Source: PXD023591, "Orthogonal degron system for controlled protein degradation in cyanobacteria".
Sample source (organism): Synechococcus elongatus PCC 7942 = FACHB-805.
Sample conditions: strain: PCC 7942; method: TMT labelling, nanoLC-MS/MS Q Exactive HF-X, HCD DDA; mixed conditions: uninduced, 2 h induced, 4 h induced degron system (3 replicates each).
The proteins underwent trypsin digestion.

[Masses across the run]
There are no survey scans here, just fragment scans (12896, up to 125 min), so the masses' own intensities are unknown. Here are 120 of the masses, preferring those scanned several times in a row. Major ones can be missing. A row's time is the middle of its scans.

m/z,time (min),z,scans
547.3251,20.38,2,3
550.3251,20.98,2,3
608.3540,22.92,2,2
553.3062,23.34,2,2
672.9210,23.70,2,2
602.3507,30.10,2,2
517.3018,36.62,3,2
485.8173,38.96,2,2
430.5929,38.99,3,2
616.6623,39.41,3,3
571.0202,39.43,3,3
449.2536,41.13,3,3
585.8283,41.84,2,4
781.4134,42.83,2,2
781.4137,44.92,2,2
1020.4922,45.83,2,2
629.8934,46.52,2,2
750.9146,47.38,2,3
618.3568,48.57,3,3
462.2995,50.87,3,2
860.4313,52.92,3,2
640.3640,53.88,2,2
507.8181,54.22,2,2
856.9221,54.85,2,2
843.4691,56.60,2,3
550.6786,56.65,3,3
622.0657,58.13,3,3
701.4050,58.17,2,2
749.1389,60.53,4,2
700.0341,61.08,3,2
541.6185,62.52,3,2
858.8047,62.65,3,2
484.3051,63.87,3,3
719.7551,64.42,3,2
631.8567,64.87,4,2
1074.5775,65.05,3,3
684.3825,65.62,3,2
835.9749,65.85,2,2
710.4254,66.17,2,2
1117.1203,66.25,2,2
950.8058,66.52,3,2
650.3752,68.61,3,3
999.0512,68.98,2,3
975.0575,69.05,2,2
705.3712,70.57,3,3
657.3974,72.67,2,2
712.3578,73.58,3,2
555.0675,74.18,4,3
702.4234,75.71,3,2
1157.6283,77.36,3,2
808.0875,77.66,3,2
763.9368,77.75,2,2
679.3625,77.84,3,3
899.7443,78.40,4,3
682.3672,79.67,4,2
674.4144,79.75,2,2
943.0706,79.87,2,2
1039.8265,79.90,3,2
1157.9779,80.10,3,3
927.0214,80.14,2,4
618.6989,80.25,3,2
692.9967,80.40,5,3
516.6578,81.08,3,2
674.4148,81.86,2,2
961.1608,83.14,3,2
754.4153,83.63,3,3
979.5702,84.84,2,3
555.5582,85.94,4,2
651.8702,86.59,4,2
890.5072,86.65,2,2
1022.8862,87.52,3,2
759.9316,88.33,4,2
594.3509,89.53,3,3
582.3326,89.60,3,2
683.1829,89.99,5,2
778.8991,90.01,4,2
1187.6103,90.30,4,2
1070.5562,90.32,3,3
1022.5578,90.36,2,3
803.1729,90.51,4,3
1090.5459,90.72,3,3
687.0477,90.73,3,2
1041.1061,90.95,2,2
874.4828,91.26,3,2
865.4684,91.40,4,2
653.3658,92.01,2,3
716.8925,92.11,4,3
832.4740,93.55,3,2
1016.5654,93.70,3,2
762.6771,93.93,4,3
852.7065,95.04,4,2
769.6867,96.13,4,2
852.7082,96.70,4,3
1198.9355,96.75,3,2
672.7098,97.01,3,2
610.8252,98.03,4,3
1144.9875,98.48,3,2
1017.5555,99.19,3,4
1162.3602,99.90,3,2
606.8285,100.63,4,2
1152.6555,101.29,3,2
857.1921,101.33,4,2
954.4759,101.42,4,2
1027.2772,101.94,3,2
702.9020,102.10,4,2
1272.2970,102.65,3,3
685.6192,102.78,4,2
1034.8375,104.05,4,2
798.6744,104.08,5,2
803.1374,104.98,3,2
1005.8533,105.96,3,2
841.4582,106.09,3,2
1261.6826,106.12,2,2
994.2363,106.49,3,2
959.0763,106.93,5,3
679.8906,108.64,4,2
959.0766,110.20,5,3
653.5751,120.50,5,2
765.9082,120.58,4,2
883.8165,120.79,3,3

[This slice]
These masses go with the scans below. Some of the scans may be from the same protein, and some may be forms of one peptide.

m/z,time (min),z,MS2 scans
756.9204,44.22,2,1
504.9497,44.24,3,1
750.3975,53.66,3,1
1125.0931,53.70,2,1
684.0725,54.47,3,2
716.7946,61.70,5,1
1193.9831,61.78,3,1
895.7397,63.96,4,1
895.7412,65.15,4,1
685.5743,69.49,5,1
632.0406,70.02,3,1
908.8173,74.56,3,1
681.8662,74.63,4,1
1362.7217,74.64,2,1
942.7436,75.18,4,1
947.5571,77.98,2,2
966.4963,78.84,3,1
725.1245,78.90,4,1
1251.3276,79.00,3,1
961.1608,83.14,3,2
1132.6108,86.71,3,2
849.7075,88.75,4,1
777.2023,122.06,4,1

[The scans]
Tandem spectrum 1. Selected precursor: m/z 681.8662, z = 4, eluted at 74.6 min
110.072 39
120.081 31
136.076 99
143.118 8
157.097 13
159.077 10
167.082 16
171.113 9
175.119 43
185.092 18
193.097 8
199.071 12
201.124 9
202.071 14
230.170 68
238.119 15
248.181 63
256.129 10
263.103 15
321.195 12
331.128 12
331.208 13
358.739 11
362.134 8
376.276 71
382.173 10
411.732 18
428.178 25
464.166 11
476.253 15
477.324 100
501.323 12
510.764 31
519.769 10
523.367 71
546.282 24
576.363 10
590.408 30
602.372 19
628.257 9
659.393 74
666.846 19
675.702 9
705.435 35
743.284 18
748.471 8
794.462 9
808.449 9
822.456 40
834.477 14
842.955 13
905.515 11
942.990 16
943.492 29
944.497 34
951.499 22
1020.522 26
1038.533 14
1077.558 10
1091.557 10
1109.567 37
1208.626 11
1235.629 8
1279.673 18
Peak labels: 376.276 [y1], 477.324 [y2], 590.408 [y3], 705.435 [y4], 834.477 [y5], 905.515 [y6], 1077.558 [y8], 1235.629 [y10], 666.846 [y11++], 808.449 [y14++], 501.323 [b3], 602.372 [b4], 659.393 [b5], 822.456 [b6], 951.499 [b7], 1038.533 [b8], 1109.567 [b9], 1208.626 [b10], 1279.673 [b11], 942.990 [y17-H2O++], 943.492 [y17-NH3++], 1091.557 [b9-H2O], 794.462 [a6], 143.118 [int(AV-CO)], 157.097 [int(PS-CO)], 159.077 [int(TG)], 167.082 [int(PS-H2O)], 171.113 [int(AV)], 185.092 [int(PS)], 238.119 [int(PSA-H2O)], 256.129 [int(PSA)], 428.178 [int(PSAGD)], 136.076 [Imm-Y], 230.170 [tag ion]
Candidate: (+229.16)-GLTTGYESAVAIPSAGDAEDLTK(+229.16) - near certain
Protein: Photosystem II extrinsic protein O (psbO, P11472)

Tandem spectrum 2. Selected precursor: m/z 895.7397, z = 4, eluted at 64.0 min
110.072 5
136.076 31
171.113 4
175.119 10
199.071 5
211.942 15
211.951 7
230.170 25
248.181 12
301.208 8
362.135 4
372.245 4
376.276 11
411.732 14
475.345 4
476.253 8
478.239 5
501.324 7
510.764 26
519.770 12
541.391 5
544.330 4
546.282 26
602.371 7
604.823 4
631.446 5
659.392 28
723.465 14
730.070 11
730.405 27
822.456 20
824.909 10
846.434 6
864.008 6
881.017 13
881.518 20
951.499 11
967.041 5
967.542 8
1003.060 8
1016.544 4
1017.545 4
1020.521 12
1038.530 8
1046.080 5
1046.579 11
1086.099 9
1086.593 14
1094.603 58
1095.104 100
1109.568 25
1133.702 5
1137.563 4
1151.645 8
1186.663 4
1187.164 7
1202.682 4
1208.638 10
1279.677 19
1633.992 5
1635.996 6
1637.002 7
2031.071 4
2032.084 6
Compared with scan 1, the neutral mass is about 855.49 Da heavier. Shared peaks include scan 1's b4, b5, b6, b7, b8, b9, b10 and b11. Shifted by that mass, divided by the ion's charge: scan 1's y11++ to 1094.603 (y16++ here).
Peak labels: 175.119 [y1], 631.446 [y3], 723.465 [y8++], 881.017 [y11++], 967.041 [y13++], 1046.080 [y15++], 1094.603 [y16++], 730.070 [y16+++], 1186.663 [y18++], 501.324 [b3], 602.371 [b4], 659.392 [b5], 822.456 [b6], 951.499 [b7], 1038.530 [b8], 1109.568 [b9], 1208.638 [b10], 1279.677 [b11], 1086.099 [y16-NH3++], 1020.521 [b8-H2O], 136.076 [Imm-Y], 230.170 [tag ion], 730.405 [y16+++ M+1], 881.518 [y11++ M+1], 967.542 [y13++ M+1], 1046.579 [y15++ M+1], 1086.593 [y16-NH3++ M+1], 1095.104 [y16++ M+1], 1187.164 [y18++ M+1]
Candidate: (+229.16)-GLTTGYESAVAIPSAGDAEDLTK(+229.16)ENVK(+229.16)R - near certain
Protein: Photosystem II extrinsic protein O (psbO, P11472)

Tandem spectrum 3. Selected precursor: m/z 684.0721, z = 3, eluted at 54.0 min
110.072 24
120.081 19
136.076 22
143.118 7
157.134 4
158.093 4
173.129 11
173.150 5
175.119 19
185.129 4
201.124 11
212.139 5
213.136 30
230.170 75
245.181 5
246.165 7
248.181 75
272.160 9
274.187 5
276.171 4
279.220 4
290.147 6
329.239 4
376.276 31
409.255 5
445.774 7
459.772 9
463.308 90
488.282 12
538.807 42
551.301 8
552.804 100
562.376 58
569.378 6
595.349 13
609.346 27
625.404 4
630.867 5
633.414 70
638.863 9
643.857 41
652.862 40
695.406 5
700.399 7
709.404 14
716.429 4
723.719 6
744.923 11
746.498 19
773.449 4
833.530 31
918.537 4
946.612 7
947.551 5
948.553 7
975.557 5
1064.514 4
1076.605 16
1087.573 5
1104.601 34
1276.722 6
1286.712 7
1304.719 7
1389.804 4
Peak labels: 376.276 [y1], 463.308 [y2], 562.376 [y3], 633.414 [y4], 746.498 [y5], 833.530 [y6], 946.612 [y7], 630.867 [y10++], 918.537 [b6], 459.772 [b6++], 975.557 [b7], 488.282 [b7++], 1104.601 [b8], 552.804 [b8++], 609.346 [b9++], 1304.719 [b10], 652.862 [b10++], 709.404 [b11++], 744.923 [b12++], 716.429 [b4-NH3], 773.449 [b5-NH3], 1087.573 [b8-NH3], 1286.712 [b10-H2O], 643.857 [b10-H2O++], 700.399 [b11-H2O++], 1076.605 [a8], 1276.722 [a10], 157.134 [int(LA-CO)], 173.129 [int(VT-CO)], 185.129 [int(LA)], 201.124 [int(VT)], 272.160 [int(SLA)], 120.081 [Imm-F], 230.170 [tag ion]
Candidate: (+229.16)-RFVTGQGEISLAVSK(+229.16) - near certain
Protein: Photosystem II extrinsic protein O (psbO, P11472)

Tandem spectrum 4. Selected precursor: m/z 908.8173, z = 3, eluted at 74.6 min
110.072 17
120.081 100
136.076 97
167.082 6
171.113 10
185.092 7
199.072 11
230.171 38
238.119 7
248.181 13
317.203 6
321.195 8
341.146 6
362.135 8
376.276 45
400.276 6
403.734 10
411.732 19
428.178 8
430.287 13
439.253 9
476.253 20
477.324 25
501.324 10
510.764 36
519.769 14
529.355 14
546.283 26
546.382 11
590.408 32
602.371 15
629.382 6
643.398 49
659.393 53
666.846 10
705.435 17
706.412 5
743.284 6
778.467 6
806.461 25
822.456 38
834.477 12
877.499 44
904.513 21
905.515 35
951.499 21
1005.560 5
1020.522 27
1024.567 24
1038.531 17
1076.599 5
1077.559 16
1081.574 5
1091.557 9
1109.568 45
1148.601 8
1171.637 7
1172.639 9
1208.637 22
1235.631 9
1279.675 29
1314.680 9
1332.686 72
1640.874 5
The same neutral mass as scan 1, in a different charge state and at about the same time. Recurring here: scan 1's y2, y3, y4, y5, y6, y8, y10 and y11++.
Peak labels: 376.276 [y1], 477.324 [y2], 590.408 [y3], 705.435 [y4], 834.477 [y5], 905.515 [y6], 1077.559 [y8], 1148.601 [y9], 1235.631 [y10], 1332.686 [y11], 666.846 [y11++], 400.276 [b2], 501.324 [b3], 602.371 [b4], 659.393 [b5], 822.456 [b6], 951.499 [b7], 1038.531 [b8], 1109.568 [b9], 1208.637 [b10], 1279.675 [b11], 1314.680 [y11-H2O], 1091.557 [b9-H2O], 1081.574 [a9], 167.082 [int(PS-H2O)], 171.113 [int(AV)], 185.092 [int(PS)], 428.178 [int(PSAGD)], 136.076 [Imm-Y], 230.171 [tag ion]
Candidate: (+229.16)-GLTTGYESAVAIPSAGDAEDLTK(+229.16) - near certain
Protein: Photosystem II extrinsic protein O (psbO, P11472)
Probable co-eluting peptide: (+229.16)-SLVNYAFFIGATPENHPDLHTATPTC(+57.02)GIK(+229.16) [z=4] - 430.287 [b2], 529.355 [b3], 546.382 [y3], 643.398 [b4], 706.412 [y4], 806.461 [b5], 877.499 [b6], 904.513 [y6], 1005.560 [y7], 1024.567 [b7], 1076.599 [y8], 1171.637 [b8]

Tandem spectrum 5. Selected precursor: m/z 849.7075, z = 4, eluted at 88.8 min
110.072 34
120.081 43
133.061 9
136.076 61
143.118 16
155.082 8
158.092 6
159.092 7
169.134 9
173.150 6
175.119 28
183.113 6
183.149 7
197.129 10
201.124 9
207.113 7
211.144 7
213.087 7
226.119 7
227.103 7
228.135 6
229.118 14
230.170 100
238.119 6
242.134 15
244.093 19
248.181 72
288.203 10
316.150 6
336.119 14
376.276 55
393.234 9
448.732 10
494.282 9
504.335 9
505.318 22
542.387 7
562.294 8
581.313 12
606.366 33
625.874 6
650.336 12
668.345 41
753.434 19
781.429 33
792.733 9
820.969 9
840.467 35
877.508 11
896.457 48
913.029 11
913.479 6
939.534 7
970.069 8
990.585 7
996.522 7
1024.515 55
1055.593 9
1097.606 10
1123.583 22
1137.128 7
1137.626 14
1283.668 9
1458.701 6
Peak labels: 376.276 [y1], 505.318 [y2], 606.366 [y3], 753.434 [y4], 840.467 [y5], 939.534 [y6], 1097.606 [y8], 1283.668 [y10], 820.969 [y11++], 877.508 [y12++], 913.029 [y13++], 1055.593 [y16++], 1137.128 [y17++], 393.234 [b1], 494.282 [b2], 581.313 [b3], 668.345 [b4], 781.429 [b5], 896.457 [b6], 1024.515 [b7], 1123.583 [b8], 1458.701 [b11], 650.336 [b4-H2O], 996.522 [a7], 183.113 [int(SL-H2O)], 201.124 [int(SL)], 228.135 [int(QV)], 229.118 [int(LD)], 244.093 [int(DQ)], 316.150 [int(SLD)], 336.119 [int(YGD)], 542.387 [int(ALK(+229.16))], 120.081 [Imm-F], 136.076 [Imm-Y], 230.170 [tag ion], 1137.626 [y17++ M+1]
Candidate: (+229.16)-YTSSLDQVYGDLALK(+229.16)ADGTVSFTEK(+229.16) - near certain
Protein: Photosystem II extrinsic protein O (psbO, P11472)

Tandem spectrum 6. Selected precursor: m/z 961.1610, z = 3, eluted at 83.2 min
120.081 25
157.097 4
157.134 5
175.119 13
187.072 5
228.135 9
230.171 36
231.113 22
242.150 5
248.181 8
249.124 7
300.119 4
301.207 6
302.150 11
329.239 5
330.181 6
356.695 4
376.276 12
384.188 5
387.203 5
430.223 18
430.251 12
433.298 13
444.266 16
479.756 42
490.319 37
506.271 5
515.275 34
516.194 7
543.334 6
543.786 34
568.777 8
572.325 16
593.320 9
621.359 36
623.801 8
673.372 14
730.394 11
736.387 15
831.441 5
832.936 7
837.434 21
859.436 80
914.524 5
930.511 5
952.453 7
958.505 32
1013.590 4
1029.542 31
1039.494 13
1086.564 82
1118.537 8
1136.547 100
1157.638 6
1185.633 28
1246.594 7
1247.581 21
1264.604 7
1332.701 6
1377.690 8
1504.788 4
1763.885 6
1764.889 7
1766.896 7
Peak labels: 376.276 [y1], 433.298 [y2], 490.319 [y3], 621.359 [y4], 736.387 [y5], 837.434 [y6], 952.453 [y7], 1039.494 [y8], 1136.547 [y9], 568.777 [y9++], 1264.604 [y10], 1377.690 [y11], 329.239 [b1], 444.266 [b2], 572.325 [b4], 673.372 [b5], 730.394 [b6], 859.436 [b7], 958.505 [b8], 1029.542 [b9], 1086.564 [b10], 1185.633 [b11], 1332.701 [b12], 1504.788 [b14], 1118.537 [y9-H2O], 1246.594 [y10-H2O], 1247.581 [y10-NH3], 623.801 [y10-H2O++], 831.441 [a7], 930.511 [a8], 1157.638 [a11], 157.097 [int(GV)], 187.072 [int(GE)], 228.135 [int(VAG)], 231.113 [int(FT-H2O)], 242.150 [int(IQ)], 249.124 [int(FT)], 300.119 [int(PSD)], 516.194 [int(PSDTD)], 120.081 [Imm-F], 230.171 [tag ion]
Candidate: (+229.16)-VDGATGEVAGVFTAIQPSDTDMGGK(+229.16) - near certain
Protein: Photosystem II extrinsic protein O (psbO, P11472)

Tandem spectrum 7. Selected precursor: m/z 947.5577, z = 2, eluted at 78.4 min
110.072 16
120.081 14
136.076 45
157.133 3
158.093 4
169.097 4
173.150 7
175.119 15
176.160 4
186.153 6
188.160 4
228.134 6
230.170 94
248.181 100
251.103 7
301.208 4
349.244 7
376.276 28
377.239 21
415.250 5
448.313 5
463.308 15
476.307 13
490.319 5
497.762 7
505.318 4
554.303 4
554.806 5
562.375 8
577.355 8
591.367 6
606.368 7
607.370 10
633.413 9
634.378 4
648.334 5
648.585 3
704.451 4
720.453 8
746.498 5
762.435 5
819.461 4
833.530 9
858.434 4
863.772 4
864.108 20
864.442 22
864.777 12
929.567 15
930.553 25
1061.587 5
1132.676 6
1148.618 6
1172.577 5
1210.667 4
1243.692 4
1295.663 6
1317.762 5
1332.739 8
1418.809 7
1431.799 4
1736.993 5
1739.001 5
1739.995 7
Against scan 3, the neutral mass is about 156.09 Da lighter. Recurring here: scan 3's y1, y2, y3, y4, y5 and y6. Moved by the same mass: scan 3's b6 to 762.435 (b5 here), b7 to 819.461 (b6 here), b10 to 1148.618 (b9 here).
Peak labels: 376.276 [y1], 463.308 [y2], 562.375 [y3], 633.413 [y4], 746.498 [y5], 833.530 [y6], 1132.676 [y9], 1317.762 [y11], 1418.809 [y12], 377.239 [b1], 476.307 [b2], 577.355 [b3], 634.378 [b4], 762.435 [b5], 819.461 [b6], 1061.587 [b8], 1148.618 [b9], 1332.739 [b11], 1431.799 [b12], 1243.692 [b10-H2O], 349.244 [a1], 448.313 [a2], 120.081 [Imm-F], 230.170 [tag ion]
Candidate: (+229.16)-FVTGQGEISLAVSK(+229.16) - near certain
Protein: Photosystem II extrinsic protein O (psbO, P11472)

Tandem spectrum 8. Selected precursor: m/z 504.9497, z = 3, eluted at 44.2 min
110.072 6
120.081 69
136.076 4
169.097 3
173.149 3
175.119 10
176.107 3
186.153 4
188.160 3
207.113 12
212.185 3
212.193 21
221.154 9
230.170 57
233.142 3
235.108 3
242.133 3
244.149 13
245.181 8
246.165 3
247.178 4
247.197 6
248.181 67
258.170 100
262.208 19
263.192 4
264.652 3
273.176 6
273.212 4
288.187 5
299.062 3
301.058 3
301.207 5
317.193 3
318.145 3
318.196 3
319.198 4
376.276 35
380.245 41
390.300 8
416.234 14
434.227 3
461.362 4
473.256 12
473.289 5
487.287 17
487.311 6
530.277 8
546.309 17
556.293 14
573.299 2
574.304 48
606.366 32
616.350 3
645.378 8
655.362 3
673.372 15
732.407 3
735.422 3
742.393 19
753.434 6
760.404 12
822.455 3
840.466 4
Relative to scan 5, this peptide measures about 1882.97 Da lighter. The peaks in common include that scan's y1, y3, y4 and y5.
Peak labels: 376.276 [y1], 606.366 [y3], 753.434 [y4], 840.466 [y5], 301.207 [b1], 416.234 [b2], 473.256 [b3], 574.304 [b4], 673.372 [b5], 760.404 [b6], 487.311 [y2-H2O], 735.422 [y4-H2O], 822.455 [y5-H2O], 556.293 [b4-H2O], 655.362 [b5-H2O], 742.393 [b6-H2O], 273.212 [a1], 546.309 [a4], 645.378 [a5], 732.407 [a6], 120.081 [Imm-F], 230.170 [tag ion]
Candidate: (+229.16)-ADGTVSFTEK(+229.16) - near certain
Protein: Photosystem II extrinsic protein O (psbO, P11472)

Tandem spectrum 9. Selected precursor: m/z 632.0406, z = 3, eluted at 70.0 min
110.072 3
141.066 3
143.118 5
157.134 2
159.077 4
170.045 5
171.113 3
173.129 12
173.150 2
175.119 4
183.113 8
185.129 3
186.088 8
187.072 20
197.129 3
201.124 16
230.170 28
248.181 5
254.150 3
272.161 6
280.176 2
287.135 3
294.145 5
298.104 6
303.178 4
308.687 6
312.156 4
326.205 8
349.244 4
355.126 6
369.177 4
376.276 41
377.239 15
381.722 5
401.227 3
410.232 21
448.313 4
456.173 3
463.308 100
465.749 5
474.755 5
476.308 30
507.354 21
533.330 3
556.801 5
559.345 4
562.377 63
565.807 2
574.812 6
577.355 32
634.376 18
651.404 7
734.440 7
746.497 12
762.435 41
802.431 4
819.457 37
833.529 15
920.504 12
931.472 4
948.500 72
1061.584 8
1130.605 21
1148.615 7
Same neutral mass as scan 7, in a different charge state, but 8 min earlier. Recurring here: that scan's b6, b8, b9, y1, y2, y3, y5 and y6.
Peak labels: 376.276 [y1], 463.308 [y2], 562.377 [y3], 746.497 [y5], 833.529 [y6], 377.239 [b1], 476.308 [b2], 577.355 [b3], 634.376 [b4], 762.435 [b5], 819.457 [b6], 948.500 [b7], 1061.584 [b8], 1148.615 [b9], 559.345 [b3-H2O], 802.431 [b6-NH3], 931.472 [b7-NH3], 1130.605 [b9-H2O], 349.244 [a1], 448.313 [a2], 734.440 [a5], 920.504 [a7], 141.066 [int(TG-H2O)], 143.118 [int(AV-CO)], 157.134 [int(LA-CO)], 159.077 [int(TG)], 171.113 [int(AV)], 173.129 [int(VT-CO)], 183.113 [int(VT-H2O)], 185.129 [int(LA)], 186.088 [int(GQ)], 187.072 [int(GE)], 201.124 [int(VT)], 254.150 [int(SLA-H2O)], 272.161 [int(SLA)], 287.135 [int(TGQ)], 230.170 [tag ion]
Candidate: (+229.16)-FVTGQGEISLAVSK(+229.16) - near certain
Protein: Photosystem II extrinsic protein O (psbO, P11472)

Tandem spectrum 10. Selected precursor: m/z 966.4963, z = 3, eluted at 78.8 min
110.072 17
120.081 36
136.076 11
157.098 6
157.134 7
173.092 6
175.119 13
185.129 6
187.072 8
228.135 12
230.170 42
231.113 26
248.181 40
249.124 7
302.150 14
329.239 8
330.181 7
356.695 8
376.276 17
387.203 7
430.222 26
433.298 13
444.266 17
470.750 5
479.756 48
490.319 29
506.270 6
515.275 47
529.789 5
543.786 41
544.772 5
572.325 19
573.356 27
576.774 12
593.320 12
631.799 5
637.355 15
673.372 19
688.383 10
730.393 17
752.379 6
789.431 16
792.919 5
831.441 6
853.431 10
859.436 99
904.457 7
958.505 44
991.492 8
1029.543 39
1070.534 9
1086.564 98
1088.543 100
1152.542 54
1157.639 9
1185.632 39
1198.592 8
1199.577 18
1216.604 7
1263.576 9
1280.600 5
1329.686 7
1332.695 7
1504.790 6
Against scan 6, the neutral mass is about 16.01 Da heavier. Shared peaks include that scan's b9, b10, b11, b12, b14, y1, y2 and y3. Shifted by that mass, divided by the ion's charge: that scan's y4 to 637.355, y5 to 752.379, y6 to 853.431, y9 to 1152.542, y9++ to 576.774.
Peak labels: 376.276 [y1], 433.298 [y2], 490.319 [y3], 637.355 [y4], 752.379 [y5], 853.431 [y6], 1152.542 [y9], 576.774 [y9++], 1280.600 [y10], 329.239 [b1], 444.266 [b2], 572.325 [b4], 673.372 [b5], 730.393 [b6], 859.436 [b7], 958.505 [b8], 1029.543 [b9], 1086.564 [b10], 1185.632 [b11], 1332.695 [b12], 1504.790 [b14], 573.356 [y4-CH4SO], 688.383 [y5-CH4SO], 789.431 [y6-CH4SO], 904.457 [y7-CH4SO], 991.492 [y8-CH4SO], 1088.543 [y9-CH4SO], 544.772 [y9-CH4SO++], 1216.604 [y10-CH4SO], 1263.576 [y10-NH3], 631.799 [y10-H2O++], 1329.686 [y11-CH4SO], 831.441 [a7], 1157.639 [a11], 157.098 [int(GV)], 157.134 [int(AI-CO)], 173.092 [int(AT)], 185.129 [int(AI)], 187.072 [int(GE)], 228.135 [int(VAG)], 231.113 [int(FT-H2O)], 249.124 [int(FT)], 120.081 [Imm-F], 230.170 [tag ion]
Candidate: (+229.16)-VDGATGEVAGVFTAIQPSDTDM(+15.99)GGK(+229.16) - near certain
Protein: Photosystem II extrinsic protein O (psbO, P11472)

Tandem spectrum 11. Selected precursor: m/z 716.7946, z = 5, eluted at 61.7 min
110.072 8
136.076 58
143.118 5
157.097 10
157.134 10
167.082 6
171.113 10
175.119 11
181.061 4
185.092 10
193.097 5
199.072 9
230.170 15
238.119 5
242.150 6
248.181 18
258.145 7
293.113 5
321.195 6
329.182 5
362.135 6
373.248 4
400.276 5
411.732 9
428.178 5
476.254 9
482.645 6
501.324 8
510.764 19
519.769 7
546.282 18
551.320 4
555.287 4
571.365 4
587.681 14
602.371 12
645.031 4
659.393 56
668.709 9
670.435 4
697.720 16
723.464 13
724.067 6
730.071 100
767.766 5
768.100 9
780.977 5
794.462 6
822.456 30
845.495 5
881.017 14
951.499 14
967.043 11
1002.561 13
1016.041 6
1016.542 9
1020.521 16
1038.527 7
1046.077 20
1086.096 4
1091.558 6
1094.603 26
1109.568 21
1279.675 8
Same neutral mass as scan 2, at another charge, but 2 min earlier. The peaks in common include scan 2's b11, y1, y8++, y11++, y13++, y15++, y16++ and y16+++.
Peak labels: 175.119 [y1], 373.248 [y4++], 723.464 [y8++], 482.645 [y8+++], 780.977 [y9++], 845.495 [y10++], 881.017 [y11++], 587.681 [y11+++], 967.043 [y13++], 645.031 [y13+++], 1002.561 [y14++], 668.709 [y14+++], 1046.077 [y15++], 697.720 [y15+++], 1094.603 [y16++], 730.071 [y16+++], 767.766 [y17+++], 400.276 [b2], 501.324 [b3], 602.371 [b4], 659.393 [b5], 822.456 [b6], 951.499 [b7], 1038.527 [b8], 1109.568 [b9], 1279.675 [b11], 1086.096 [y16-NH3++], 1020.521 [b8-H2O], 1091.558 [b9-H2O], 794.462 [a6], 143.118 [int(AV-CO)], 157.097 [int(PS-CO)], 167.082 [int(PS-H2O)], 171.113 [int(AV)], 185.092 [int(PS)], 242.150 [int(AVA)], 258.145 [int(SAV)], 293.113 [int(YE)], 329.182 [int(SAVA)], 428.178 [int(PSAGD)], 136.076 [Imm-Y], 230.170 [tag ion], 768.100 [y17+++ M+1]
Candidate: (+229.16)-GLTTGYESAVAIPSAGDAEDLTK(+229.16)ENVK(+229.16)R - near certain
Protein: Photosystem II extrinsic protein O (psbO, P11472)

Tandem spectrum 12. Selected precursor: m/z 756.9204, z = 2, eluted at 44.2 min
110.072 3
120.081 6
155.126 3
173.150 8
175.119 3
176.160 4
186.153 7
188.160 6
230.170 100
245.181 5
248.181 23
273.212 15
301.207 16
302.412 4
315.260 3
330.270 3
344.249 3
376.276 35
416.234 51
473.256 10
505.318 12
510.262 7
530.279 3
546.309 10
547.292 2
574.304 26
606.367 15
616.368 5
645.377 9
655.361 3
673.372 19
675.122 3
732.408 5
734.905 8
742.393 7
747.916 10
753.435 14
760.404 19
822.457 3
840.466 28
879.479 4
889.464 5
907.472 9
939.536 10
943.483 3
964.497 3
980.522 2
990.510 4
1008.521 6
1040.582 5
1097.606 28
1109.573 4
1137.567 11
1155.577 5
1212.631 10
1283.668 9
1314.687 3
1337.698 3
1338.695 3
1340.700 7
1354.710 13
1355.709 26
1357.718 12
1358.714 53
Same neutral mass as scan 8, in a different charge state and at about the same time. Shared peaks include scan 8's b3, b4, b5, b6, y1, y3, y4 and y5.
Peak labels: 376.276 [y1], 505.318 [y2], 606.367 [y3], 753.435 [y4], 840.466 [y5], 939.536 [y6], 1040.582 [y7], 1097.606 [y8], 1212.631 [y9], 301.207 [b1], 416.234 [b2], 473.256 [b3], 574.304 [b4], 673.372 [b5], 760.404 [b6], 907.472 [b7], 1008.521 [b8], 1137.567 [b9], 822.457 [y5-H2O], 655.361 [b5-H2O], 742.393 [b6-H2O], 889.464 [b7-H2O], 990.510 [b8-H2O], 273.212 [a1], 546.309 [a4], 645.377 [a5], 732.408 [a6], 879.479 [a7], 980.522 [a8], 1109.573 [a9], 747.916 [precursor-H2O++], 120.081 [Imm-F], 230.170 [tag ion]
Candidate: (+229.16)-ADGTVSFTEK(+229.16) - near certain
Protein: Photosystem II extrinsic protein O (psbO, P11472)

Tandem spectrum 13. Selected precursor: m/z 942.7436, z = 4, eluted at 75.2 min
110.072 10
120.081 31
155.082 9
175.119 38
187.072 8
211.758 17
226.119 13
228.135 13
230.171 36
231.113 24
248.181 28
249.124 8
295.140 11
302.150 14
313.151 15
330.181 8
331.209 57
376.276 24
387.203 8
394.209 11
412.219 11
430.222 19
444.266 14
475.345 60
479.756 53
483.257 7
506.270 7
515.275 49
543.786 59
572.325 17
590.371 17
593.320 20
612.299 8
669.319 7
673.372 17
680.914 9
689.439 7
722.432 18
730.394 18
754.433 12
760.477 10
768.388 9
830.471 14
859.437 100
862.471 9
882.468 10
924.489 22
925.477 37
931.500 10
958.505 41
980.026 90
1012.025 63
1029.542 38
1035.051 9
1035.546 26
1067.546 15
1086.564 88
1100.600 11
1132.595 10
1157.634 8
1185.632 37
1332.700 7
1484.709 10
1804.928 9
Relative to scan 10, the neutral mass is about 870.48 Da heavier. The peaks in common include scan 10's b6, b7, b8, b9, b10, b11, b12 and y1. Moved by the same mass, divided by the ion's charge: scan 10's y9++ to 1012.025 (y15++ here).
Peak labels: 376.276 [y1], 475.345 [y2], 590.371 [y3], 689.439 [y4], 760.477 [y5], 680.914 [y9++], 754.433 [y10++], 862.471 [y12++], 1012.025 [y15++], 1132.595 [y17++], 444.266 [b2], 572.325 [b4], 673.372 [b5], 730.394 [b6], 859.437 [b7], 958.505 [b8], 1029.542 [b9], 1086.564 [b10], 1185.632 [b11], 1332.700 [b12], 722.432 [y10-CH4SO++], 830.471 [y12-CH4SO++], 980.026 [y15-CH4SO++], 1067.546 [y16-NH3++], 1100.600 [y17-CH4SO++], 1157.634 [a11], 187.072 [int(GE)], 226.119 [int(QP)], 228.135 [int(VAG)], 231.113 [int(FT-H2O)], 249.124 [int(FT)], 295.140 [int(QPS-H2O)], 313.151 [int(QPS)], 120.081 [Imm-F], 230.171 [tag ion]
Candidate: (+229.16)-VDGATGEVAGVFTAIQPSDTDM(+15.99)GGK(+229.16)EAVDVK(+229.16) - near certain
Protein: Photosystem II extrinsic protein O (psbO, P11472)

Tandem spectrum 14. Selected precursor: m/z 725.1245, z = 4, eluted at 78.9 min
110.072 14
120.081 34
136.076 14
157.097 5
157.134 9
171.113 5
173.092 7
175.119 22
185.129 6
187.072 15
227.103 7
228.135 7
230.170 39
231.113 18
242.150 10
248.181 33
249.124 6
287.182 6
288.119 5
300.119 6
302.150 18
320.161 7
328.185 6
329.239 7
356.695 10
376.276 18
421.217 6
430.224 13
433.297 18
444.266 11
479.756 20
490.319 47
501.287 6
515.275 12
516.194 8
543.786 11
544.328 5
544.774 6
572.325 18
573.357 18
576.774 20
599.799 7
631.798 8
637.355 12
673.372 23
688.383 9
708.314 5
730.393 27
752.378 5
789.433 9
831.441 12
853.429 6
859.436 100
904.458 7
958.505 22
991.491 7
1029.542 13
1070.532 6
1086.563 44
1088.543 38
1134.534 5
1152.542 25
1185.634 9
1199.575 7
Same neutral mass as scan 10, at another charge and at about the same time. Shared peaks include that scan's y1, y2, y3, y4, y5, y6, y9 and y9++.
Peak labels: 376.276 [y1], 433.297 [y2], 490.319 [y3], 637.355 [y4], 752.378 [y5], 853.429 [y6], 1152.542 [y9], 576.774 [y9++], 329.239 [b1], 444.266 [b2], 501.287 [b3], 572.325 [b4], 673.372 [b5], 730.393 [b6], 859.436 [b7], 958.505 [b8], 1029.542 [b9], 1086.563 [b10], 1185.634 [b11], 573.357 [y4-CH4SO], 688.383 [y5-CH4SO], 789.433 [y6-CH4SO], 904.458 [y7-CH4SO], 991.491 [y8-CH4SO], 1088.543 [y9-CH4SO], 1134.534 [y9-H2O], 544.774 [y9-CH4SO++], 631.798 [y10-H2O++], 544.328 [a4], 831.441 [a7], 157.097 [int(GV)], 157.134 [int(AI-CO)], 171.113 [int(VA)], 173.092 [int(AT)], 185.129 [int(AI)], 187.072 [int(GE)], 228.135 [int(VAG)], 231.113 [int(FT-H2O)], 242.150 [int(IQ)], 249.124 [int(FT)], 288.119 [int(TGE)], 300.119 [int(PSD)], 302.150 [int(FTA-H2O)], 320.161 [int(FTA)], 516.194 [int(PSDTD)], 120.081 [Imm-F], 230.170 [tag ion]
Candidate: (+229.16)-VDGATGEVAGVFTAIQPSDTDM(+15.99)GGK(+229.16) - near certain
Protein: Photosystem II extrinsic protein O (psbO, P11472)

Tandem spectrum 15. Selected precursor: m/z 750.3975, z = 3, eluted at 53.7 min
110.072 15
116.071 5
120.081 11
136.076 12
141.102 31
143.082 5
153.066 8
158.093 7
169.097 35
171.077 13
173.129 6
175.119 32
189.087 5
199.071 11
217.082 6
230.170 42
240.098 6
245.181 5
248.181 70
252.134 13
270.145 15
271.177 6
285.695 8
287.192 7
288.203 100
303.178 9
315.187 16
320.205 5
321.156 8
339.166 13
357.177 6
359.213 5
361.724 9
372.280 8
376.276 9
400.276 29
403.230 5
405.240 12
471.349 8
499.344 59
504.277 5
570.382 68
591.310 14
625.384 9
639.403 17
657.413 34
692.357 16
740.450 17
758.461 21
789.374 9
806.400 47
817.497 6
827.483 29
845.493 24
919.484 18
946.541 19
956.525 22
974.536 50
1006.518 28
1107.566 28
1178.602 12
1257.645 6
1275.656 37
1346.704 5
Peak labels: 175.119 [y1], 288.203 [y2], 403.230 [y3], 504.277 [y4], 591.310 [y5], 692.357 [y6], 806.400 [y7], 919.484 [y8], 1006.518 [y9], 1107.566 [y10], 1178.602 [y11], 1275.656 [y12], 287.192 [b1], 400.276 [b2], 499.344 [b3], 570.382 [b4], 657.413 [b5], 758.461 [b6], 845.493 [b7], 974.536 [b8], 158.093 [y1-NH3], 271.177 [y2-NH3], 789.374 [y7-NH3], 1257.645 [y12-H2O], 639.403 [b5-H2O], 740.450 [b6-H2O], 827.483 [b7-H2O], 956.525 [b8-H2O], 372.280 [a2], 471.349 [a3], 817.497 [a7], 946.541 [a8], 141.102 [int(PA-CO)], 169.097 [int(PA)], 171.077 [int(ST-H2O)], 189.087 [int(ST)], 199.071 [int(SE-H2O)], 217.082 [int(SE)], 252.134 [int(PAT-H2O)], 270.145 [int(PAT)], 357.177 [int(PATS)], 230.170 [tag ion]
Candidate: (+229.16)-GLVASTSEPATSINTSTDLR - near certain
Protein: Photosystem II extrinsic protein O (psbO, P11472)

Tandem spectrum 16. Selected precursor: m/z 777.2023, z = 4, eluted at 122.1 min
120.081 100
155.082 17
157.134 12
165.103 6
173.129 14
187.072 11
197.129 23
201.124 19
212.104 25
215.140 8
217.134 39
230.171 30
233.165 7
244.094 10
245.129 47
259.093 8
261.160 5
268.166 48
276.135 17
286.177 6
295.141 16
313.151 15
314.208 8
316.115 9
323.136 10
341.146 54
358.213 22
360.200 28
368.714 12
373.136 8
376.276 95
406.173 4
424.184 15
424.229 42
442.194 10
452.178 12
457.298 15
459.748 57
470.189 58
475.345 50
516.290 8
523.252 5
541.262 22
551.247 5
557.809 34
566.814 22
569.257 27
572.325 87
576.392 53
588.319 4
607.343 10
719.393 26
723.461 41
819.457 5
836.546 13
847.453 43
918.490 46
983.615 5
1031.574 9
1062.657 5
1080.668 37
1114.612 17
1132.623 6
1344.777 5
Peak labels: 376.276 [y1], 475.345 [y2], 576.392 [y3], 723.461 [y4], 836.546 [y5], 983.615 [y6], 1080.668 [y7], 457.298 [b3], 572.325 [b4], 719.393 [b5], 847.453 [b6], 918.490 [b7], 1031.574 [b8], 1132.623 [b9], 1344.777 [b11], 1062.657 [y7-H2O], 1114.612 [b9-H2O], 819.457 [a6], 155.082 [int(PG)], 173.129 [int(TV-CO)], 187.072 [int(GE)], 197.129 [int(VP)], 201.124 [int(TV)], 212.104 [int(PGG)], 215.140 [int(IT)], 217.134 [int(PF-CO)], 233.165 [int(FL-CO)], 244.094 [int(GGE)], 245.129 [int(PF)], 259.093 [int(EE)], 261.160 [int(FL)], 268.166 [int(LPG)], 276.135 [int(FQ)], 286.177 [int(AIT)], 314.208 [int(ITV)], 316.115 [int(GEE)], 341.146 [int(PGGE)], 358.213 [int(PFL)], 373.136 [int(GGEE)], 470.189 [int(PGGEE)], 569.257 [int(PGGEEV)], 120.081 [Imm-F], 230.171 [tag ion]
Candidate: (+229.16)-GGIDFQAITVLLPGGEEVPFLFTVK(+229.16) - near certain
Protein: Photosystem II extrinsic protein O (psbO, P11472)

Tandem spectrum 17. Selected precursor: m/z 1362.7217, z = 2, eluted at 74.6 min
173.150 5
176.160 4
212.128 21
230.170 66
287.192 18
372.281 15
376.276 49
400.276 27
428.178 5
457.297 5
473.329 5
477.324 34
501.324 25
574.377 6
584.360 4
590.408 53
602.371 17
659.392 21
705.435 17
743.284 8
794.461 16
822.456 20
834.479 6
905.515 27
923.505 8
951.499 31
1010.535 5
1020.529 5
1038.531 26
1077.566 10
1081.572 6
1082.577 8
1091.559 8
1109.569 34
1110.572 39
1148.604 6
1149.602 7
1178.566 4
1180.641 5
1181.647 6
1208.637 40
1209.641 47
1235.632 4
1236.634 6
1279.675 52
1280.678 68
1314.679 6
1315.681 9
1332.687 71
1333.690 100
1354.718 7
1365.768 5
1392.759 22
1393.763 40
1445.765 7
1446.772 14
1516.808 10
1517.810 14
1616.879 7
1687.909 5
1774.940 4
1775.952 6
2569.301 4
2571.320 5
Same neutral mass as scan 4, at another charge and at about the same time. Recurring here: scan 4's y3, y4, y5, y6, y8, y9, y10 and y11.
Peak labels: 376.276 [y1], 477.324 [y2], 590.408 [y3], 705.435 [y4], 834.479 [y5], 905.515 [y6], 1077.566 [y8], 1148.604 [y9], 1235.632 [y10], 1332.687 [y11], 1445.765 [y12], 1516.808 [y13], 287.192 [b1], 400.276 [b2], 501.324 [b3], 602.371 [b4], 659.392 [b5], 822.456 [b6], 951.499 [b7], 1038.531 [b8], 1109.569 [b9], 1208.637 [b10], 1279.675 [b11], 1392.759 [b12], 1314.679 [y11-H2O], 584.360 [b4-H2O], 1091.559 [b9-H2O], 372.281 [a2], 473.329 [a3], 574.377 [a4], 794.461 [a6], 923.505 [a7], 1010.535 [a8], 1081.572 [a9], 1180.641 [a10], 428.178 [int(PSAGD)], 230.170 [tag ion], 1082.577 [a9 M+1], 1110.572 [b9 M+1], 1149.602 [y9 M+1], 1181.647 [a10 M+1], 1209.641 [b10 M+1], 1236.634 [y10 M+1], 1280.678 [b11 M+1], 1315.681 [y11-H2O M+1], 1333.690 [y11 M+1], 1517.810 [y13 M+1]
Candidate: (+229.16)-GLTTGYESAVAIPSAGDAEDLTK(+229.16) - near certain
Protein: Photosystem II extrinsic protein O (psbO, P11472)

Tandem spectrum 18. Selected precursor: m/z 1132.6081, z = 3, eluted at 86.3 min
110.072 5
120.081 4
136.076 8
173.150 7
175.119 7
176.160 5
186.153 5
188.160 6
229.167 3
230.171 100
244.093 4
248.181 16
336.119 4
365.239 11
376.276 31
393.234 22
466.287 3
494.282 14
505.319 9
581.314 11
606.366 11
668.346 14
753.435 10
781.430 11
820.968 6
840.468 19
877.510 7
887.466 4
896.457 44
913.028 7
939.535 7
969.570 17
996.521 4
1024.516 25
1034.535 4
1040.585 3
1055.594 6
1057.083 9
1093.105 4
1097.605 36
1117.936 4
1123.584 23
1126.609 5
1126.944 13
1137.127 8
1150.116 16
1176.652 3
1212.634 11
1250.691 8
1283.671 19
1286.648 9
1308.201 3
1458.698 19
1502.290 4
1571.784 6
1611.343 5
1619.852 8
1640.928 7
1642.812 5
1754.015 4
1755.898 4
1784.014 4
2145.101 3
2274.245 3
Same neutral mass as scan 5, in a different charge state, but 2 min earlier. The peaks in common include that scan's y6, y8, y10, y11++, y12++, y13++, y16++ and y17++.
Peak labels: 376.276 [y1], 505.319 [y2], 606.366 [y3], 753.435 [y4], 840.468 [y5], 939.535 [y6], 1040.585 [y7], 1097.605 [y8], 1212.634 [y9], 1283.671 [y10], 1640.928 [y11], 820.968 [y11++], 1754.015 [y12], 877.510 [y12++], 913.028 [y13++], 969.570 [y14++], 1055.594 [y16++], 1137.127 [y17++], 1250.691 [y19++], 1308.201 [y20++], 1502.290 [y24++], 393.234 [b1], 494.282 [b2], 581.314 [b3], 668.346 [b4], 781.430 [b5], 896.457 [b6], 1024.516 [b7], 1123.584 [b8], 1286.648 [b9], 1458.698 [b11], 1571.784 [b12], 1642.812 [b13], 1755.898 [b14], 1057.083 [b15++], 1150.116 [b17++], 365.239 [a1], 466.287 [a2], 996.521 [a7], 1126.609 [precursor-H2O+++], 1126.944 [precursor-NH3+++], 244.093 [int(DQ)], 336.119 [int(YGD)], 120.081 [Imm-F], 136.076 [Imm-Y], 230.171 [tag ion]
Candidate: (+229.16)-YTSSLDQVYGDLALK(+229.16)ADGTVSFTEK(+229.16) - near certain
Protein: Photosystem II extrinsic protein O (psbO, P11472)

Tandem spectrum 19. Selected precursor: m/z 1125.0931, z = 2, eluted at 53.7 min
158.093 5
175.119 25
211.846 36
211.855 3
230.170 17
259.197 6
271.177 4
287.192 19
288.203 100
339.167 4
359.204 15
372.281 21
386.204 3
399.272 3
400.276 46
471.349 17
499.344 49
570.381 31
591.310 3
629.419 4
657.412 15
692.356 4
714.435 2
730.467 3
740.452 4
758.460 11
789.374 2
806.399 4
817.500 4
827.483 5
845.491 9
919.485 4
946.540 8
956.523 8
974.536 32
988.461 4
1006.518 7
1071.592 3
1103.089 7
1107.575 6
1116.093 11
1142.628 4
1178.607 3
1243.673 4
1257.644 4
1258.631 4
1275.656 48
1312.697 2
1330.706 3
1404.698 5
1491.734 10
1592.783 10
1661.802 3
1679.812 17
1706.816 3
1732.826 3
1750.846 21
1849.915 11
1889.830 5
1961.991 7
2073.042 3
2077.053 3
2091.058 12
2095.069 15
Same neutral mass as scan 15, at another charge and at about the same time. Shared peaks include scan 15's y2, y5, y6, y7, y8, y9, y11 and y12.
Peak labels: 175.119 [y1], 288.203 [y2], 591.310 [y5], 692.356 [y6], 806.399 [y7], 919.485 [y8], 1006.518 [y9], 1178.607 [y11], 1275.656 [y12], 1404.698 [y13], 1491.734 [y14], 1592.783 [y15], 1679.812 [y16], 1750.846 [y17], 1849.915 [y18], 287.192 [b1], 400.276 [b2], 499.344 [b3], 570.381 [b4], 657.412 [b5], 758.460 [b6], 845.491 [b7], 974.536 [b8], 1071.592 [b9], 1142.628 [b10], 1243.673 [b11], 1330.706 [b12], 1961.991 [b18], 158.093 [y1-NH3], 271.177 [y2-NH3], 386.204 [y3-NH3], 789.374 [y7-NH3], 1257.644 [y12-H2O], 1258.631 [y12-NH3], 1661.802 [y16-H2O], 1732.826 [y17-H2O], 740.452 [b6-H2O], 827.483 [b7-H2O], 956.523 [b8-H2O], 1312.697 [b12-H2O], 259.197 [a1], 372.281 [a2], 471.349 [a3], 629.419 [a5], 730.467 [a6], 817.500 [a7], 946.540 [a8], 1116.093 [precursor-H2O++], 230.170 [tag ion]
Candidate: (+229.16)-GLVASTSEPATSINTSTDLR - near certain
Protein: Photosystem II extrinsic protein O (psbO, P11472)

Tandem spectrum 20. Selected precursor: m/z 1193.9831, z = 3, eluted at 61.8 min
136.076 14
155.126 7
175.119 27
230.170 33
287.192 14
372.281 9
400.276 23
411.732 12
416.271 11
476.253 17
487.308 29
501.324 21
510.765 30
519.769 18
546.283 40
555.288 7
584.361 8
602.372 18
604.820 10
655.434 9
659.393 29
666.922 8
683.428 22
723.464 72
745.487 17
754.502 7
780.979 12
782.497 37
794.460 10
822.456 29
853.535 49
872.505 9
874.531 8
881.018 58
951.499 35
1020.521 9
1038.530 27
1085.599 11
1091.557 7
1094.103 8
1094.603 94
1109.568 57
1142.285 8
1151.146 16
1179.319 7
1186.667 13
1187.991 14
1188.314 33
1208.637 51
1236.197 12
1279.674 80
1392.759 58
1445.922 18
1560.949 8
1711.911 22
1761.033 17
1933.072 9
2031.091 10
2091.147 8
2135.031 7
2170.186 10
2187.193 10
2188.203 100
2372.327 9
Same neutral mass as scan 2, at another charge, but 2 min earlier. Shared peaks include scan 2's b9, b10, b11, y1, y8++, y11++, y16++ and y18++.
Peak labels: 175.119 [y1], 745.487 [y4], 874.531 [y5], 666.922 [y7++], 1445.922 [y8], 723.464 [y8++], 1560.949 [y9], 780.979 [y9++], 1761.033 [y11], 881.018 [y11++], 1933.072 [y13], 2091.147 [y15], 2188.203 [y16], 1094.603 [y16++], 1151.146 [y17++], 2372.327 [y18], 1186.667 [y18++], 1236.197 [y19++], 287.192 [b1], 400.276 [b2], 501.324 [b3], 602.372 [b4], 659.393 [b5], 822.456 [b6], 951.499 [b7], 1038.530 [b8], 1109.568 [b9], 1208.637 [b10], 1279.674 [b11], 1392.759 [b12], 2135.031 [b20], 872.505 [y11-NH3++], 2170.186 [y16-H2O], 1085.599 [y16-H2O++], 584.361 [b4-H2O], 1020.521 [b8-H2O], 1091.557 [b9-H2O], 372.281 [a2], 794.460 [a6], 1187.991 [precursor-H2O+++], 1188.314 [precursor-NH3+++], 487.308 [int(K(+229.16)E)], 136.076 [Imm-Y], 230.170 [tag ion]
Candidate: (+229.16)-GLTTGYESAVAIPSAGDAEDLTK(+229.16)ENVK(+229.16)R - near certain
Protein: Photosystem II extrinsic protein O (psbO, P11472)

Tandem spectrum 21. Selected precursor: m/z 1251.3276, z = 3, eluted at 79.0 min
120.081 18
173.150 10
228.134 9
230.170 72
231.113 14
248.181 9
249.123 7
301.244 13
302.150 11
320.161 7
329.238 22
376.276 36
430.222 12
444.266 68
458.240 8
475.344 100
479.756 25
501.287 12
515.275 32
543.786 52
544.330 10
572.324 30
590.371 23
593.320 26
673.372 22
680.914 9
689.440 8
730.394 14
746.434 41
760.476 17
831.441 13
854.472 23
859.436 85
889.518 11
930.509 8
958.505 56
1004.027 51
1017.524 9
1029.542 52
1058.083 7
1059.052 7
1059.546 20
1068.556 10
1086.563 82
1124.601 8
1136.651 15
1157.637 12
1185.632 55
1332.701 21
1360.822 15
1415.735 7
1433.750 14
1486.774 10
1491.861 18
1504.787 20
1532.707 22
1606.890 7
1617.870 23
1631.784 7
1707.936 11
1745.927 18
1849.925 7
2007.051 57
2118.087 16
Compared with scan 13, the neutral mass is about 15.98 Da lighter. The peaks in common include scan 13's b11, b12, y1, y2, y3, y4, y5 and y9++. Moved by the same mass, divided by the ion's charge: that scan's y10++ to 746.434, y12++ to 854.472, y15++ to 1004.027, y17++ to 1124.601.
Peak labels: 376.276 [y1], 475.344 [y2], 590.371 [y3], 689.440 [y4], 760.476 [y5], 889.518 [y6], 1360.822 [y9], 680.914 [y9++], 1491.861 [y10], 746.434 [y10++], 1606.890 [y11], 1707.936 [y12], 854.472 [y12++], 2007.051 [y15], 1004.027 [y15++], 1124.601 [y17++], 329.238 [b1], 444.266 [b2], 501.287 [b3], 572.324 [b4], 673.372 [b5], 730.394 [b6], 859.436 [b7], 958.505 [b8], 1029.542 [b9], 1086.563 [b10], 1185.632 [b11], 1332.701 [b12], 1433.750 [b13], 1504.787 [b14], 1617.870 [b15], 1745.927 [b16], 2118.087 [y16-NH3], 1059.052 [y16-H2O++], 1059.546 [y16-NH3++], 1068.556 [b10-H2O], 1415.735 [b13-H2O], 1486.774 [b14-H2O], 301.244 [a1], 544.330 [a4], 831.441 [a7], 930.509 [a8], 1157.637 [a11], 228.134 [int(VAG)], 231.113 [int(FT-H2O)], 249.123 [int(FT)], 302.150 [int(FTA-H2O)], 320.161 [int(FTA)], 120.081 [Imm-F], 230.170 [tag ion]
Candidate: (+229.16)-VDGATGEVAGVFTAIQPSDTDMGGK(+229.16)EAVDVK(+229.16) - near certain
Protein: Photosystem II extrinsic protein O (psbO, P11472)

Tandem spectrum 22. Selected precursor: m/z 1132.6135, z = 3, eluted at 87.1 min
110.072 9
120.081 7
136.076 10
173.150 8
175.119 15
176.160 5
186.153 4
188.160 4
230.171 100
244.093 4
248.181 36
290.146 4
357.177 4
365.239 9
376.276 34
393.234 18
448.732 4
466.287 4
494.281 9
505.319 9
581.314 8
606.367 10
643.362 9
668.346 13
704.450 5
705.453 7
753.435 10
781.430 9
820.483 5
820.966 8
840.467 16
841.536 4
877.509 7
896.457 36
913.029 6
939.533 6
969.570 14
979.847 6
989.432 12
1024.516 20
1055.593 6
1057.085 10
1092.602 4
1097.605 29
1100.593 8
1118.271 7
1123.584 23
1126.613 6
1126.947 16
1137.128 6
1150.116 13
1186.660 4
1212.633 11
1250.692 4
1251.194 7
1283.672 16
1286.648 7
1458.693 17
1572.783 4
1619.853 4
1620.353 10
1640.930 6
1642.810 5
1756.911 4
The same precursor as scan 18. Shared peaks include that scan's y11, y11++, y12++, y13++, y14++, y16++, y17++ and y19++.
Peak labels: 376.276 [y1], 505.319 [y2], 606.367 [y3], 753.435 [y4], 840.467 [y5], 939.533 [y6], 1097.605 [y8], 1212.633 [y9], 1283.672 [y10], 1640.930 [y11], 820.966 [y11++], 877.509 [y12++], 913.029 [y13++], 969.570 [y14++], 1055.593 [y16++], 1137.128 [y17++], 1186.660 [y18++], 1250.692 [y19++], 393.234 [b1], 494.281 [b2], 581.314 [b3], 668.346 [b4], 781.430 [b5], 896.457 [b6], 1024.516 [b7], 1123.584 [b8], 1286.648 [b9], 1458.693 [b11], 1642.810 [b13], 1057.085 [b15++], 1092.602 [b16++], 1150.116 [b17++], 365.239 [a1], 466.287 [a2], 1126.613 [precursor-H2O+++], 244.093 [int(DQ)], 357.177 [int(LDQ)], 120.081 [Imm-F], 136.076 [Imm-Y], 230.171 [tag ion], 1126.947 [precursor-H2O+++ M+1], 1251.194 [y19++ M+1]
Candidate: (+229.16)-YTSSLDQVYGDLALK(+229.16)ADGTVSFTEK(+229.16) - near certain
Protein: Photosystem II extrinsic protein O (psbO, P11472)

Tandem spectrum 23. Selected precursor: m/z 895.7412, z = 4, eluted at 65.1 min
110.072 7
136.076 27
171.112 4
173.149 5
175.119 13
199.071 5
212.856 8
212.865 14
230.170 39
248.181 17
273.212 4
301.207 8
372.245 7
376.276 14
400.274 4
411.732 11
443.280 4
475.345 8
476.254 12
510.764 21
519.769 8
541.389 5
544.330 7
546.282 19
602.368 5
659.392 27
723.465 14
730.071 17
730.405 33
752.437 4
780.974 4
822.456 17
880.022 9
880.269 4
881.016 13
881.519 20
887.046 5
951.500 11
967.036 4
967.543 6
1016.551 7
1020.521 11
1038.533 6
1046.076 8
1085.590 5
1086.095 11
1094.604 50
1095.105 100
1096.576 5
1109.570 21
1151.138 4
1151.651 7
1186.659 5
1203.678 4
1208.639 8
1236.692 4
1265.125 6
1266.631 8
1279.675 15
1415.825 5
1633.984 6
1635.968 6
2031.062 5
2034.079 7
Same neutral mass as scan 11, at another charge, but 3 min later. Shared peaks include scan 11's y1, y8++, y9++, y11++, y13++, y15++, y16++ and y16+++.
Peak labels: 175.119 [y1], 723.465 [y8++], 780.974 [y9++], 881.016 [y11++], 967.036 [y13++], 1046.076 [y15++], 1094.604 [y16++], 730.071 [y16+++], 1151.138 [y17++], 1186.659 [y18++], 400.274 [b2], 602.368 [b4], 659.392 [b5], 822.456 [b6], 951.500 [b7], 1038.533 [b8], 1109.570 [b9], 1208.639 [b10], 1279.675 [b11], 1085.590 [y16-H2O++], 1086.095 [y16-NH3++], 1020.521 [b8-H2O], 136.076 [Imm-Y], 230.170 [tag ion], 730.405 [y16+++ M+1], 881.519 [y11++ M+1], 967.543 [y13++ M+1], 1095.105 [y16++ M+1]
Candidate: (+229.16)-GLTTGYESAVAIPSAGDAEDLTK(+229.16)ENVK(+229.16)R - near certain
Protein: Photosystem II extrinsic protein O (psbO, P11472)

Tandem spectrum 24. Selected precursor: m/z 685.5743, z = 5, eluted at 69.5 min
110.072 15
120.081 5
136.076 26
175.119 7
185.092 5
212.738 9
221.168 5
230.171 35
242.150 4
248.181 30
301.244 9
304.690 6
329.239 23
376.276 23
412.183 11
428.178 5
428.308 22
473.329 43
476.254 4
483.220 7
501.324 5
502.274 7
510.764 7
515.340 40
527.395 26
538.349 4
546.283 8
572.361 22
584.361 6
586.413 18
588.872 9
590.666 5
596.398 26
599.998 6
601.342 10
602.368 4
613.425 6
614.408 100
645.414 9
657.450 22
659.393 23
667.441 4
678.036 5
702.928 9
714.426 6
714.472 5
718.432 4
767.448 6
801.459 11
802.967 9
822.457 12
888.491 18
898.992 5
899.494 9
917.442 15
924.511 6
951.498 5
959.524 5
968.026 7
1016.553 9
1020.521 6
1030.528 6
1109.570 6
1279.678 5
Against scan 20, this peptide measures about 156.09 Da lighter. Recurring here: that scan's b3, b4, b5, b6, b7, b9 and b11. Shifted by that mass, divided by the ion's charge: scan 20's y5 to 718.432 (y4 here), y7++ to 588.872 (y6++ here), y8++ to 645.414 (y7++ here), y9++ to 702.928 (y8++ here), y11++ to 802.967 (y10++ here).
Peak labels: 376.276 [y1], 718.432 [y4], 538.349 [y5++], 588.872 [y6++], 645.414 [y7++], 702.928 [y8++], 767.448 [y9++], 802.967 [y10++], 924.511 [y13++], 968.026 [y14++], 1016.553 [y15++], 678.036 [y15+++], 501.324 [b3], 602.368 [b4], 659.393 [b5], 822.457 [b6], 951.498 [b7], 1109.570 [b9], 1279.678 [b11], 572.361 [y3-NH3], 584.361 [b4-H2O], 1020.521 [b8-H2O], 473.329 [a3], 242.150 [int(AVA)], 428.178 [int(PSAGD)], 136.076 [Imm-Y], 230.171 [tag ion]
Candidate: (+229.16)-GLTTGYESAVAIPSAGDAEDLTK(+229.16)ENVK(+229.16) - near certain
Protein: Photosystem II extrinsic protein O (psbO, P11472)

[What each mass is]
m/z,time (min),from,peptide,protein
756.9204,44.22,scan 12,(+229.16)-ADGTVSFTEK(+229.16),psbO
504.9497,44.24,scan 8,(+229.16)-ADGTVSFTEK(+229.16),psbO
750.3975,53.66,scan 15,(+229.16)-GLVASTSEPATSINTSTDLR,psbO
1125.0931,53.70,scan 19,(+229.16)-GLVASTSEPATSINTSTDLR,psbO
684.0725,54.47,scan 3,(+229.16)-RFVTGQGEISLAVSK(+229.16),psbO
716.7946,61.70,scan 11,(+229.16)-GLTTGYESAVAIPSAGDAEDLTK(+229.16)ENVK(+229.16)R,psbO
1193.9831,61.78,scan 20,(+229.16)-GLTTGYESAVAIPSAGDAEDLTK(+229.16)ENVK(+229.16)R,psbO
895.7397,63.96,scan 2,(+229.16)-GLTTGYESAVAIPSAGDAEDLTK(+229.16)ENVK(+229.16)R,psbO
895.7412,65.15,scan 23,(+229.16)-GLTTGYESAVAIPSAGDAEDLTK(+229.16)ENVK(+229.16)R,psbO
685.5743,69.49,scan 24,(+229.16)-GLTTGYESAVAIPSAGDAEDLTK(+229.16)ENVK(+229.16),psbO
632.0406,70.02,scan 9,(+229.16)-FVTGQGEISLAVSK(+229.16),psbO
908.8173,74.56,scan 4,(+229.16)-GLTTGYESAVAIPSAGDAEDLTK(+229.16),psbO
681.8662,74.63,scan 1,(+229.16)-GLTTGYESAVAIPSAGDAEDLTK(+229.16),psbO
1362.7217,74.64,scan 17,(+229.16)-GLTTGYESAVAIPSAGDAEDLTK(+229.16),psbO
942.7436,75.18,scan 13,(+229.16)-VDGATGEVAGVFTAIQPSDTDM(+15.99)GGK(+229.16)EAVDVK(+229.16),psbO
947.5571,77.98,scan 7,(+229.16)-FVTGQGEISLAVSK(+229.16),psbO
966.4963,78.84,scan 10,(+229.16)-VDGATGEVAGVFTAIQPSDTDM(+15.99)GGK(+229.16),psbO
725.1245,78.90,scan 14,(+229.16)-VDGATGEVAGVFTAIQPSDTDM(+15.99)GGK(+229.16),psbO
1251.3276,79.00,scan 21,(+229.16)-VDGATGEVAGVFTAIQPSDTDMGGK(+229.16)EAVDVK(+229.16),psbO
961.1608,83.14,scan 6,(+229.16)-VDGATGEVAGVFTAIQPSDTDMGGK(+229.16),psbO
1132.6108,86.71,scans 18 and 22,(+229.16)-YTSSLDQVYGDLALK(+229.16)ADGTVSFTEK(+229.16),psbO
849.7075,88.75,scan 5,(+229.16)-YTSSLDQVYGDLALK(+229.16)ADGTVSFTEK(+229.16),psbO
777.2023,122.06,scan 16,(+229.16)-GGIDFQAITVLLPGGEEVPFLFTVK(+229.16),psbO

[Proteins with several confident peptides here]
- Scans 1, 2, 3, 4, 5, 6, 7, 8, 9, 10, 11, 12, 13, 14, 15, 16, 17, 18, 19, 20, 21, 22, 23 and 24: 11 peptides of Photosystem II extrinsic protein O (psbO, P11472). These scans cover residues 102-171 and 191-263 of its 277 residues.